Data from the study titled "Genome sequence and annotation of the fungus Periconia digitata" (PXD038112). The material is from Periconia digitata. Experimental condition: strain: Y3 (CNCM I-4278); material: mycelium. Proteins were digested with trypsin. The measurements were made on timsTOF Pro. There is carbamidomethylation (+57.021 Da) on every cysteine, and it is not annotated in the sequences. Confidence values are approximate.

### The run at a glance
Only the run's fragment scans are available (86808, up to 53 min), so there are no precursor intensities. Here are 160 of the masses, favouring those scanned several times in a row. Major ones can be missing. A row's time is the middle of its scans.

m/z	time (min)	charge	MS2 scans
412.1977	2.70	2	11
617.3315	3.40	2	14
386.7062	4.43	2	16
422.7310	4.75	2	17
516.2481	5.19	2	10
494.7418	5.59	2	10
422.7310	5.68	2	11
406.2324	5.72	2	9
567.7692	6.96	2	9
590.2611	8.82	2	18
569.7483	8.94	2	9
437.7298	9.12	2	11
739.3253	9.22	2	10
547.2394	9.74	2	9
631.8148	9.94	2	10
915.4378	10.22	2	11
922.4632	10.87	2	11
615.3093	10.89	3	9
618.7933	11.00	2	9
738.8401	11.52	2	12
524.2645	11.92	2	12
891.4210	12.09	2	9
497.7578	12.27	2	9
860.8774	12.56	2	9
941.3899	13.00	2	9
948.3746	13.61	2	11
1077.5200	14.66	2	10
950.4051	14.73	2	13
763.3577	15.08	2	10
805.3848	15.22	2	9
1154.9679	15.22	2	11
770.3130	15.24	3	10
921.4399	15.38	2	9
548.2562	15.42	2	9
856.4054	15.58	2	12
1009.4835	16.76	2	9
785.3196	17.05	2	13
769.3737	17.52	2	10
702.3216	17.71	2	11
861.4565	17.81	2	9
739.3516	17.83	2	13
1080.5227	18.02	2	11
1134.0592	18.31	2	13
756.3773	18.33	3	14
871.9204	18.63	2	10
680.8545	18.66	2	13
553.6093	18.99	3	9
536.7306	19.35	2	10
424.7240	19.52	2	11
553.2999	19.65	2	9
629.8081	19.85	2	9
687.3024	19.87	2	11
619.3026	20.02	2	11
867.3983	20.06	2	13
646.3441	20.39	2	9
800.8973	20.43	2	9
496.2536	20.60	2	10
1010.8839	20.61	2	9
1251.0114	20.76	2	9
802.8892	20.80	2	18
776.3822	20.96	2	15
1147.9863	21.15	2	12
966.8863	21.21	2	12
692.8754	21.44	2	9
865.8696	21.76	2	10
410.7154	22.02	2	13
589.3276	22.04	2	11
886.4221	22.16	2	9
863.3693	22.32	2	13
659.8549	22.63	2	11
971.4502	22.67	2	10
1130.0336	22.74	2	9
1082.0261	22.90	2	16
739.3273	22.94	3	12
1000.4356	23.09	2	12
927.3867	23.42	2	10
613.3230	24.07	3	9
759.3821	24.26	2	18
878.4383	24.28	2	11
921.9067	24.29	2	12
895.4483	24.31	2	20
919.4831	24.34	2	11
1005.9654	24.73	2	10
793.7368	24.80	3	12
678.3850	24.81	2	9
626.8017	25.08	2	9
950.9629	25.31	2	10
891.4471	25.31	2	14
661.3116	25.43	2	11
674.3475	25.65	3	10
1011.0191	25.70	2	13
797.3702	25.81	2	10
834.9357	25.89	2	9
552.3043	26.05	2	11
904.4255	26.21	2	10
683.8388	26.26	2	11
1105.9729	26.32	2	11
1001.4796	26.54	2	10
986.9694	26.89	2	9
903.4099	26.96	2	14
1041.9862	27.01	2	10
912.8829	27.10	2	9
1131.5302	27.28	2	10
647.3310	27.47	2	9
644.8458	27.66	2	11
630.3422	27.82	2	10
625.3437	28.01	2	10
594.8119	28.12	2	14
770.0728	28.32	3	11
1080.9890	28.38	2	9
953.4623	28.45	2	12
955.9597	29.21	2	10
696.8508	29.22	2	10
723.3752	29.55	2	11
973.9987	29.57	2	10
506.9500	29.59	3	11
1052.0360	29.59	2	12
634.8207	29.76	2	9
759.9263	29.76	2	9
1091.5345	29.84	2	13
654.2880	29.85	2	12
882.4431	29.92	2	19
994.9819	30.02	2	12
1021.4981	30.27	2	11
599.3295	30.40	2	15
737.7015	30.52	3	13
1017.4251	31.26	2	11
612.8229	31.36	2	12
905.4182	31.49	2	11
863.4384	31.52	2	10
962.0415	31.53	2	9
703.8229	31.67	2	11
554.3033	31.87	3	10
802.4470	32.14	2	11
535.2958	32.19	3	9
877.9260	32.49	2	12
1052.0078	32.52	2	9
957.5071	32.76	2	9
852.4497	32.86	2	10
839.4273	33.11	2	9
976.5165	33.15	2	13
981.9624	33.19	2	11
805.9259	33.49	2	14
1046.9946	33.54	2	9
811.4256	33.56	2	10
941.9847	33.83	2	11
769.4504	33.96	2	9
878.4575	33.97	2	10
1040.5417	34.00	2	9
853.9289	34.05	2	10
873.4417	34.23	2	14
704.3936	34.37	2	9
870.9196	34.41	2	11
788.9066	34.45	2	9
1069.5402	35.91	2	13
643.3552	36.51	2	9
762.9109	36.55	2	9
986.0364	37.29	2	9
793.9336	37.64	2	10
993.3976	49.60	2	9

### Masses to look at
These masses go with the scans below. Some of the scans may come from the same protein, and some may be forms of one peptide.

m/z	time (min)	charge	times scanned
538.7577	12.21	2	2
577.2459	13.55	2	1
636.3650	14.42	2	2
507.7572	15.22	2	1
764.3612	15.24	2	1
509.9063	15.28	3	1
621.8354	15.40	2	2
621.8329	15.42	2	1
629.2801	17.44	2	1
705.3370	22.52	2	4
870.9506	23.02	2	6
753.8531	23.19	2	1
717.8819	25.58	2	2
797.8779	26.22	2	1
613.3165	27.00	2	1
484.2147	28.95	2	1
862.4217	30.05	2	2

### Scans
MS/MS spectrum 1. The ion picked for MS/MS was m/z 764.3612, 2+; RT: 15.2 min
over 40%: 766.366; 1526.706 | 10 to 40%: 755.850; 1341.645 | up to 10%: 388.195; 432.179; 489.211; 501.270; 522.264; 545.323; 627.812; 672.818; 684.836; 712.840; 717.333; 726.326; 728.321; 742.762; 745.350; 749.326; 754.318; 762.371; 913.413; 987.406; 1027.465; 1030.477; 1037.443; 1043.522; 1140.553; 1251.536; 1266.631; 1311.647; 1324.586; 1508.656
Peptide matches: {"SVSNINFPNQDHR": "99%"}
From: PH domain-containing protein (PDIGIT_LOCUS4831, A0A9W4UCK1)
Annotated peaks:
766.366  y6
913.413  y7
1027.465  y8
1140.553  y9
627.812  y10++
1341.645  y11
501.270  b5
762.371  b7
749.326  y6-NH3
1324.586  y11-NH3
745.350  b7-NH3
755.850  precursor-NH3++

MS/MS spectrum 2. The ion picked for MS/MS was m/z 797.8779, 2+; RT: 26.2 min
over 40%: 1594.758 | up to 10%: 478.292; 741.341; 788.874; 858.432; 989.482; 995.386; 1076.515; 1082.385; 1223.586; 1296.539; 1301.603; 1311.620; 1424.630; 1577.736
Peptide matches: {"LGNSFSMNHELAFK": "90%"}
From: PH domain-containing protein (PDIGIT_LOCUS4831, A0A9W4UCK1)
Annotated peaks:
858.432  y7
989.482  y8
1076.515  y9
1223.586  y10
741.341  y13++
1301.603  b12
788.874  precursor-H2O++
1594.758  precursor

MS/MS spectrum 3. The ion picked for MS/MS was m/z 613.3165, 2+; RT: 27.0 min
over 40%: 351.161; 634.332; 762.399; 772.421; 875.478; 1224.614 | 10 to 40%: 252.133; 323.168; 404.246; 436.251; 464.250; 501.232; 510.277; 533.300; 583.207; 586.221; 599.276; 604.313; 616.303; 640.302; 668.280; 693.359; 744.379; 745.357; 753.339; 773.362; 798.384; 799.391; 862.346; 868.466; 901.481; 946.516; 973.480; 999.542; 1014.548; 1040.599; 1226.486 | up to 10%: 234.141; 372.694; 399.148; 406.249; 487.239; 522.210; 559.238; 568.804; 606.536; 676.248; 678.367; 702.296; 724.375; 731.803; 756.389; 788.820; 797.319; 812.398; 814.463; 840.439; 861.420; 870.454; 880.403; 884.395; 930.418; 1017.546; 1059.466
Peptide matches: {"(-17.03)-QPAALQTEGLSK": "99%"}
From: PH domain-containing protein (PDIGIT_LOCUS4831, A0A9W4UCK1)
Annotated peaks:
234.141  y2
404.246  y4
533.300  y5
634.332  y6
762.399  y7
875.478  y8
946.516  y9
1017.546  y10
351.161  b4
464.250  b5
693.359  b7
744.379  y7-H2O
745.357  y7-NH3
372.694  y7-H2O++
999.542  y10-H2O
861.420  b9-H2O
252.133  a3
323.168  a4
436.251  a5
604.313  precursor-H2O++

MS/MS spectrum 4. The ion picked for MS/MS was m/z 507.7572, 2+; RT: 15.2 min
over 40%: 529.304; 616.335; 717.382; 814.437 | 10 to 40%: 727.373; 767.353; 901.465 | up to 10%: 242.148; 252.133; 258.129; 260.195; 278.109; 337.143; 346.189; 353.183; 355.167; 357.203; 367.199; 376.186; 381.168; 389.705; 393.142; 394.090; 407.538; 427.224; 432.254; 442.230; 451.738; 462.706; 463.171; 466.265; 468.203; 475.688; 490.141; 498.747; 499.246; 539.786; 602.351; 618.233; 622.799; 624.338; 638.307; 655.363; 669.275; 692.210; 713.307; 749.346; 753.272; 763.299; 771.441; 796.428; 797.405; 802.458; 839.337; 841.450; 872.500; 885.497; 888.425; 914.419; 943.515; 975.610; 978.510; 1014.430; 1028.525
Peptide matches: {"(+42.01)-ASPTSPTVGR": "99%"}
From: PH domain-containing protein (PDIGIT_LOCUS4831, A0A9W4UCK1)
Annotated peaks:
432.254  y4
529.304  y5
616.335  y6
717.382  y7
814.437  y8
901.465  y9
796.428  y8-H2O
797.405  y8-NH3
442.230  y9-H2O++
468.203  b5-H2O
499.246  precursor-NH3++

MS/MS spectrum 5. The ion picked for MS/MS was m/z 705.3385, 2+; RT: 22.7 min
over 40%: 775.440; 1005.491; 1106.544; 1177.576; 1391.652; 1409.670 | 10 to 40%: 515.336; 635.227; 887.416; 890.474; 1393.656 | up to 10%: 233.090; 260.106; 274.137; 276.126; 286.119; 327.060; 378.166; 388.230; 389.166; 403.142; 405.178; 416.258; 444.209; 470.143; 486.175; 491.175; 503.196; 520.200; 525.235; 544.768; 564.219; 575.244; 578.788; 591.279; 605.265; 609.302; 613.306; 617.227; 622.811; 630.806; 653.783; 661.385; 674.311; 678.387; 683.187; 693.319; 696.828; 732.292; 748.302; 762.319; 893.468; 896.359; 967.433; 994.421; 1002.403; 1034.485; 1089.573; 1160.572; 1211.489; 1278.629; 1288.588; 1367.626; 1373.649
Peptide matches: {"MTATDDPYVLQR": "99%"}
From: PH domain-containing protein (PDIGIT_LOCUS4831, A0A9W4UCK1)
Annotated peaks:
416.258  y3
515.336  y4
678.387  y5
775.440  y6
388.230  y6++
890.474  y7
1005.491  y8
1106.544  y9
1177.576  y10
1278.629  y11
233.090  b2
405.178  b4
520.200  b5
635.227  b6
732.292  b7
994.421  b9
544.768  y9-H2O++
1160.572  y10-NH3
630.806  y11-H2O++
286.119  b3-H2O
617.227  b6-H2O
696.828  precursor-NH3++
1409.670  precursor
274.137  int TAT
389.166  int TATD
403.142  int ATDD
491.175  int DDPY
Likely co-fragmented peptide: TEFFPAQSEAER (2+, m/z 706.33): b3 378.166, b4 525.235, b6 693.319, y8 887.416, y9 1034.485

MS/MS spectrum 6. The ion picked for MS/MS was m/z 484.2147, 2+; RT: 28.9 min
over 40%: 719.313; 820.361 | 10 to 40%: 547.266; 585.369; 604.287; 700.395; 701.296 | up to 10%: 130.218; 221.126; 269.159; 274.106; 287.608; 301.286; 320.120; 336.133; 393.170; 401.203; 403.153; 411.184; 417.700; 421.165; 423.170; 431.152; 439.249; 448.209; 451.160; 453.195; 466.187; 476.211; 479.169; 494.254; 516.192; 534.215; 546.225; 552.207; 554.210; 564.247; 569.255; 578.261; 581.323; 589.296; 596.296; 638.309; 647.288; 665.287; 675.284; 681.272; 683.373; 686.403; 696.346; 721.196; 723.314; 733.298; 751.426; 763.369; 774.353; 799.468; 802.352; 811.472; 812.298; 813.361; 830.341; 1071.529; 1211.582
Peptide matches: {"FTDDWQR": "55%"}
From: Uncharacterized protein (PDIGIT_LOCUS15496, A0A9W4XXA8), if the peptide is right
Annotated peaks:
604.287  y4
719.313  y5
820.361  y6
479.169  b4
701.296  y5-H2O
802.352  y6-H2O
221.126  a2

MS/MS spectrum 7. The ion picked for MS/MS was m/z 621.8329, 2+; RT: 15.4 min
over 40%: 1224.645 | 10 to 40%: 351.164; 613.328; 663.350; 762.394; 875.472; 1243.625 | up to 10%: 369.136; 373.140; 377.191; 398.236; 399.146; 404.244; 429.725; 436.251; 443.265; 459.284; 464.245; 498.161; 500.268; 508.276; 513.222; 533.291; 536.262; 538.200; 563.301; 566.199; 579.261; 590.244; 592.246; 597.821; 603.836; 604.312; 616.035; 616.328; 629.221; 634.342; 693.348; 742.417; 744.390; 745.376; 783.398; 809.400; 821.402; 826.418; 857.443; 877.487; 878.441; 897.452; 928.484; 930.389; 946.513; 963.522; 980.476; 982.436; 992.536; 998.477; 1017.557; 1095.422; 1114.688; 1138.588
Compared with scan 3, this peptide measures about 17.03 Da heavier. Shared peaks include scan 3's y4, y5, y6, y7, y8, y9 and y10.
Peptide matches: {"QPAALQTEGLSK": "99%"}
From: PH domain-containing protein (PDIGIT_LOCUS4831, A0A9W4UCK1)
Annotated peaks:
404.244  y4
533.291  y5
634.342  y6
762.394  y7
875.472  y8
946.513  y9
1017.557  y10
616.328  y6-H2O
744.390  y7-H2O
745.376  y7-NH3
429.725  y8-NH3++
500.268  y10-H2O++
351.164  b4-NH3
464.245  b5-NH3
693.348  b7-NH3
821.402  b8-H2O
878.441  b9-H2O
613.328  precursor-NH3++

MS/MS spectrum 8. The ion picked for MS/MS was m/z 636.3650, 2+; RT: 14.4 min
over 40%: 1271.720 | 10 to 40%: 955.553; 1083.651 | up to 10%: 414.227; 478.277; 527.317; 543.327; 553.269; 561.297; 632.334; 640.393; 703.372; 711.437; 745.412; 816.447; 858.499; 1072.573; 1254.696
Peptide matches: {"STKPIIAGSLER": "99%"}
From: PH domain-containing protein (PDIGIT_LOCUS4831, A0A9W4UCK1)
Annotated peaks:
561.297  y5
632.334  y6
745.412  y7
858.499  y8
955.553  y9
478.277  y9++
1083.651  y10
414.227  b4
527.317  b5
640.393  b6
711.437  b7
1271.720  precursor

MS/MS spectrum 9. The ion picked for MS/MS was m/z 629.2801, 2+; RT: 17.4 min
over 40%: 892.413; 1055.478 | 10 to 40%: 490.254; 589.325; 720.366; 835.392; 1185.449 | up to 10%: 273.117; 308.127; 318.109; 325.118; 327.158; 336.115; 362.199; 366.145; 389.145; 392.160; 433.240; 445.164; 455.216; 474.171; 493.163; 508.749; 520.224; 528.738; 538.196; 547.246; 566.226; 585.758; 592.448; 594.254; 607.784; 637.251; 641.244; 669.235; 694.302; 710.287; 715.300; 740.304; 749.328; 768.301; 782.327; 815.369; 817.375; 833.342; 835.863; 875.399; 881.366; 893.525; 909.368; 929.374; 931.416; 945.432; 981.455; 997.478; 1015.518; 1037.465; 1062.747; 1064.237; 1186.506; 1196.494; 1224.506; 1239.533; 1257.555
Peptide matches: {"AMYGDMVGASQK": "99%"}
From: PH domain-containing protein (PDIGIT_LOCUS4831, A0A9W4UCK1)
Annotated peaks:
362.199  y3
433.240  y4
490.254  y5
589.325  y6
720.366  y7
835.392  y8
892.413  y9
1055.478  y10
1186.506  y11
366.145  b3
538.196  b5
669.235  b6
768.301  b7
817.375  y8-H2O
875.399  y9-NH3
1037.465  y10-H2O
740.304  a7
1257.555  precursor
336.115  int YGD

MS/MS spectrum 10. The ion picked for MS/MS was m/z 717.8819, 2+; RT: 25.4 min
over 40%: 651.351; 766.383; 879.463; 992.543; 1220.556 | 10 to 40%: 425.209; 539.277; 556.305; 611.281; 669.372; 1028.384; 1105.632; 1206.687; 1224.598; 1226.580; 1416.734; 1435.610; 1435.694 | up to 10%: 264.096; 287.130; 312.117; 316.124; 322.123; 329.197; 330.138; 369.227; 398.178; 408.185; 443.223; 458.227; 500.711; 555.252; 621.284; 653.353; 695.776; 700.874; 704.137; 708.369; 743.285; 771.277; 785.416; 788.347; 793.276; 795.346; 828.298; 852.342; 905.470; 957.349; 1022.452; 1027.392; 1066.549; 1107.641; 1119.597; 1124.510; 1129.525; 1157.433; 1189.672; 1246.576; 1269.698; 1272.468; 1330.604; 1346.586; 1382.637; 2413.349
Peptide matches: {"NNTILIDPNAPPR": "99%"}
From: PH domain-containing protein (PDIGIT_LOCUS4831, A0A9W4UCK1)
Annotated peaks:
369.227  y3
651.351  y6
766.383  y7
879.463  y8
992.543  y9
1105.632  y10
1206.687  y11
330.138  b3
443.223  b4
556.305  b5
1066.549  b10
1189.672  y11-NH3
425.209  b4-H2O
539.277  b5-NH3

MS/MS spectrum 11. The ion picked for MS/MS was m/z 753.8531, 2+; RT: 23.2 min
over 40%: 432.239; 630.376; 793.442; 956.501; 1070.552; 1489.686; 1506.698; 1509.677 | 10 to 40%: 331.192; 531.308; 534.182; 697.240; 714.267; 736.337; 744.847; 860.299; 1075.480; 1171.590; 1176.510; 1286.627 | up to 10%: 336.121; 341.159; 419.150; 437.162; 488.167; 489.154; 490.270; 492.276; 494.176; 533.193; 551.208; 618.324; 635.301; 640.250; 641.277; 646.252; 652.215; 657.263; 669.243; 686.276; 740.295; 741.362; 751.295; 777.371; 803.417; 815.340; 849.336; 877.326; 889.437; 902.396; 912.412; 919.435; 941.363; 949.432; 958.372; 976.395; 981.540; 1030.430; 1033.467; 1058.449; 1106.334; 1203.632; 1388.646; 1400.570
Peptide matches: {"GYDTNYYVVTPSK": "99%"}
From: PH domain-containing protein (PDIGIT_LOCUS4831, A0A9W4UCK1)
Annotated peaks:
331.192  y3
432.239  y4
531.308  y5
630.376  y6
793.442  y7
956.501  y8
1070.552  y9
1171.590  y10
1286.627  y11
336.121  b3
437.162  b4
551.208  b5
714.267  b6
877.326  b7
976.395  b8
1075.480  b9
1176.510  b10
635.301  y11-NH3++
419.150  b4-H2O
533.193  b5-H2O
534.182  b5-NH3
697.240  b6-NH3
860.299  b7-NH3
958.372  b8-H2O
1058.449  b9-NH3
686.276  a6
849.336  a7
744.847  precursor-H2O++
1506.698  precursor

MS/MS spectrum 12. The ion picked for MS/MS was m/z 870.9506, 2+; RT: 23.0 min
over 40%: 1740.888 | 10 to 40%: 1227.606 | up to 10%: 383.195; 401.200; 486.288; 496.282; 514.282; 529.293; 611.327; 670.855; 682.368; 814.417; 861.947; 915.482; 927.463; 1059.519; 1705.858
Peptide matches: {"LTGELPAGSTPTSPVADK": "90%"}
From: PH domain-containing protein (PDIGIT_LOCUS4831, A0A9W4UCK1)
Annotated peaks:
529.293  y5
814.417  y8
915.482  y9
1059.519  y11
1227.606  y13
670.855  y14++
401.200  b4
514.282  b5
611.327  b6
682.368  b7
927.463  b10
383.195  b4-H2O
486.288  a5
861.947  precursor-H2O++
1740.888  precursor

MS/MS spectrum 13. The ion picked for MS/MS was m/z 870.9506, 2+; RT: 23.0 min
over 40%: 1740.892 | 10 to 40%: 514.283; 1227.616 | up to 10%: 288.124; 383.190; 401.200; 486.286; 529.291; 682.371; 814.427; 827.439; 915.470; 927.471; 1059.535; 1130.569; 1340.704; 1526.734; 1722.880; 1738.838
Same precursor as scan 12 and at about the same time. The peaks in common include scan 12's b5, b7, b10, y5, y8, y9, y11 and y13.
Peptide matches: {"LTGELPAGSTPTSPVADK": "90%"}
From: PH domain-containing protein (PDIGIT_LOCUS4831, A0A9W4UCK1)
Annotated peaks:
529.291  y5
814.427  y8
915.470  y9
1059.535  y11
1130.569  y12
1227.616  y13
1340.704  y14
1526.734  y16
401.200  b4
514.283  b5
682.371  b7
927.471  b10
383.190  b4-H2O
486.286  a5
1740.892  precursor

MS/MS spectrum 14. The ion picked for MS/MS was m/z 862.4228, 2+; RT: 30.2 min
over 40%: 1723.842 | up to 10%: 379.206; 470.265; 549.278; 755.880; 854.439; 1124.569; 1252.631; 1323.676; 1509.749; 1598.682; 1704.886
Peptide matches: {"HAVAYLEDYITATEK": "60%"}
From: PH domain-containing protein (PDIGIT_LOCUS4831, A0A9W4UCK1), if the peptide is right
Annotated peaks:
549.278  y5
379.206  b4

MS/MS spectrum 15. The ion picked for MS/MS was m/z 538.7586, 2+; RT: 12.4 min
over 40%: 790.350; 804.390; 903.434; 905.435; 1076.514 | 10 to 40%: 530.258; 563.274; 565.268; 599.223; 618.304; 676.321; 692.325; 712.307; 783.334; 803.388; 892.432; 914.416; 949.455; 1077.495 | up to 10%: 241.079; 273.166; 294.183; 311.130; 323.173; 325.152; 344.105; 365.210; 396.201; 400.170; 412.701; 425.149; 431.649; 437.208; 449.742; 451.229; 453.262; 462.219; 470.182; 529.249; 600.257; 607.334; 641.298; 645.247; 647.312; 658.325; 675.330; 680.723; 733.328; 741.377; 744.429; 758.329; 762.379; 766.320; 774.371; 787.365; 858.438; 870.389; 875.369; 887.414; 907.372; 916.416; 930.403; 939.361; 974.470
Peptide matches: {"SMNHELAFK": "70%"}
From: PH domain-containing protein (PDIGIT_LOCUS4831, A0A9W4UCK1), if the peptide is right
Annotated peaks:
294.183  y2
365.210  y3
607.334  y5
858.438  y7
470.182  b4
599.223  b5
712.307  b6
783.334  b7
930.403  b8
766.320  b7-NH3
530.258  precursor-NH3++
1076.514  precursor

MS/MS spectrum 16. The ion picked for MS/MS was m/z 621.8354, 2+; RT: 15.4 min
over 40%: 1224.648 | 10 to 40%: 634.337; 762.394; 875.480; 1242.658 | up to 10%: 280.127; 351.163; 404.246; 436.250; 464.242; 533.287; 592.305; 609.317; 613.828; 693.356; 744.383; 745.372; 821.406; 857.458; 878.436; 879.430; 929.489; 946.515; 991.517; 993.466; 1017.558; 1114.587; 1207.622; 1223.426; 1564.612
The same precursor as scan 7 and at about the same time. Shared peaks include that scan's y4, y5, y6, y7, y8, y9 and y10.
Peptide matches: {"QPAALQTEGLSK": "99%"}
From: PH domain-containing protein (PDIGIT_LOCUS4831, A0A9W4UCK1)
Annotated peaks:
404.246  y4
533.287  y5
634.337  y6
762.394  y7
875.480  y8
946.515  y9
1017.558  y10
744.383  y7-H2O
745.372  y7-NH3
857.458  y8-H2O
929.489  y9-NH3
280.127  b3-NH3
351.163  b4-NH3
464.242  b5-NH3
592.305  b6-NH3
693.356  b7-NH3
821.406  b8-H2O
878.436  b9-H2O
991.517  b10-H2O
1242.658  precursor

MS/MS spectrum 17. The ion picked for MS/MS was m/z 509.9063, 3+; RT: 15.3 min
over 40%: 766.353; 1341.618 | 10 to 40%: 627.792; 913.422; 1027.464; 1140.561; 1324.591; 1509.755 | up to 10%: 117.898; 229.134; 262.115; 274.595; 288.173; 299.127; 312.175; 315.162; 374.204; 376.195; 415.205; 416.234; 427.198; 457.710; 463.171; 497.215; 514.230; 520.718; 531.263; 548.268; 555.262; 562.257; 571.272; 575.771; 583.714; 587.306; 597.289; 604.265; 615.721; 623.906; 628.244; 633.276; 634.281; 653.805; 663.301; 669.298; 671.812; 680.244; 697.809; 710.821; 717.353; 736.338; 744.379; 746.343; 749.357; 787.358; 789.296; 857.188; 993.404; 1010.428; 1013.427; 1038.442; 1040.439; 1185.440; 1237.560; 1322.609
Same neutral mass as scan 1, in a different charge state and at about the same time. Shared peaks include that scan's y6, y7, y8, y9 and y11.
Peptide matches: {"SVSNINFPNQDHR": "99%"}
From: PH domain-containing protein (PDIGIT_LOCUS4831, A0A9W4UCK1)
Annotated peaks:
312.175  y2
427.198  y3
555.262  y4
669.298  y5
766.353  y6
913.422  y7
1027.464  y8
514.230  y8++
1140.561  y9
627.792  y10++
1341.618  y11
1010.428  y8-NH3
562.257  y9-NH3++
1237.560  y10-NH3
1324.591  y11-NH3
597.289  b6-H2O
744.379  b7-H2O
262.115  int NF
315.162  int SNI

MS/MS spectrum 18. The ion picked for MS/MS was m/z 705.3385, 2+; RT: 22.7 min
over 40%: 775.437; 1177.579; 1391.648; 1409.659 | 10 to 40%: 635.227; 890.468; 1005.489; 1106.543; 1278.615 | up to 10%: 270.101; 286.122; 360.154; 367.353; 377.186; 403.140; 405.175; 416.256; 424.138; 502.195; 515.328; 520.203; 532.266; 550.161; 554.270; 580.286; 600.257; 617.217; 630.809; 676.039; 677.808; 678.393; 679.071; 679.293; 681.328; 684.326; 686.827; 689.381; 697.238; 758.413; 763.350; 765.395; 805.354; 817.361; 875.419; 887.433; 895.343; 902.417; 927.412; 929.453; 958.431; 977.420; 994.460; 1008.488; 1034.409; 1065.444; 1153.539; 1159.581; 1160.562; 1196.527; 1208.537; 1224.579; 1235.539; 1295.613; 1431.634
The same precursor as scan 5 and at about the same time. Recurring here: that scan's y4, y5, y6, y7, y8, y9, y10 and y11.
Peptide matches: {"MTATDDPYVLQR": "99%"}
From: PH domain-containing protein (PDIGIT_LOCUS4831, A0A9W4UCK1)
Annotated peaks:
416.256  y3
515.328  y4
678.393  y5
775.437  y6
890.468  y7
1005.489  y8
1106.543  y9
1177.579  y10
1278.615  y11
405.175  b4
520.203  b5
635.227  b6
895.343  b8
1235.539  b11
758.413  y6-NH3
1159.581  y10-H2O
1160.562  y10-NH3
580.286  y10-H2O++
630.809  y11-H2O++
286.122  b3-H2O
502.195  b5-H2O
617.217  b6-H2O
1409.659  precursor
403.140  int ATDD

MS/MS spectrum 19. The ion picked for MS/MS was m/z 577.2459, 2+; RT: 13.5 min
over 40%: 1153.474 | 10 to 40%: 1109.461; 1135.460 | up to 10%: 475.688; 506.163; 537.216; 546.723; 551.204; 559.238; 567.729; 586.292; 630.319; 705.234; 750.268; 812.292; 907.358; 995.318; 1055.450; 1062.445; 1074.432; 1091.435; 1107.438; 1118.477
Peptide matches: unidentified

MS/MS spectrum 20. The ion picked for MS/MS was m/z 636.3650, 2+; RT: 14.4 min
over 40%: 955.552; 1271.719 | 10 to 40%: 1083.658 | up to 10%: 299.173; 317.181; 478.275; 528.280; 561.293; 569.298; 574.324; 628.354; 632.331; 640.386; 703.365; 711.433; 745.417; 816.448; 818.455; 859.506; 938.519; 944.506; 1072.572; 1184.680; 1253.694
The same precursor as scan 8 and at about the same time. Recurring here: that scan's b6, b7, y5, y6, y7, y9, y9++ and y10.
Peptide matches: {"STKPIIAGSLER": "99%"}
From: PH domain-containing protein (PDIGIT_LOCUS4831, A0A9W4UCK1)
Annotated peaks:
561.293  y5
632.331  y6
745.417  y7
955.552  y9
478.275  y9++
1083.658  y10
1184.680  y11
317.181  b3
640.386  b6
711.433  b7
938.519  y9-NH3
299.173  b3-H2O
1271.719  precursor

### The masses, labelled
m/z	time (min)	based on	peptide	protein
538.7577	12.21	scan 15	SMNHELAFK (uncertain)	PH domain-containing protein (A0A9W4UCK1), if the peptide is right
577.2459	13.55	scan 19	unlabelled	-
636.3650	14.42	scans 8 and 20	STKPIIAGSLER	PH domain-containing protein (A0A9W4UCK1)
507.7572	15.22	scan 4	(+42.01)-ASPTSPTVGR	PH domain-containing protein (A0A9W4UCK1)
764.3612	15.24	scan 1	SVSNINFPNQDHR	PH domain-containing protein (A0A9W4UCK1)
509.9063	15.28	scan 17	SVSNINFPNQDHR	PH domain-containing protein (A0A9W4UCK1)
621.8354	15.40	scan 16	QPAALQTEGLSK	PH domain-containing protein (A0A9W4UCK1)
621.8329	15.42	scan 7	QPAALQTEGLSK	PH domain-containing protein (A0A9W4UCK1)
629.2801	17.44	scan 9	AMYGDMVGASQK	PH domain-containing protein (A0A9W4UCK1)
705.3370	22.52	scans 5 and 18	MTATDDPYVLQR	PH domain-containing protein (A0A9W4UCK1)
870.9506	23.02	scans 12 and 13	LTGELPAGSTPTSPVADK	PH domain-containing protein (A0A9W4UCK1)
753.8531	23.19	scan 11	GYDTNYYVVTPSK	PH domain-containing protein (A0A9W4UCK1)
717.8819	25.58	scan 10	NNTILIDPNAPPR	PH domain-containing protein (A0A9W4UCK1)
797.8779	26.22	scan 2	LGNSFSMNHELAFK	PH domain-containing protein (A0A9W4UCK1)
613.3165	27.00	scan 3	(-17.03)-QPAALQTEGLSK	PH domain-containing protein (A0A9W4UCK1)
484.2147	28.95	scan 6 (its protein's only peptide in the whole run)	FTDDWQR (uncertain)	Uncharacterized protein (A0A9W4XXA8), if the peptide is right (rests on one peptide)
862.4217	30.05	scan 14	HAVAYLEDYITATEK (uncertain)	PH domain-containing protein (A0A9W4UCK1), if the peptide is right

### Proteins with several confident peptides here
- Scans 1, 2, 3, 4, 5, 7, 8, 9, 10, 11, 12, 13, 16, 17, 18 and 20: 10 peptides of PH domain-containing protein (PDIGIT_LOCUS4831, A0A9W4UCK1). These scans cover residues 2-11, 177-188, 246-257, 271-308, 315-327, 375-388, 409-426 and 447-458 of its 495 residues. Scans 14 and 15 may belong here too.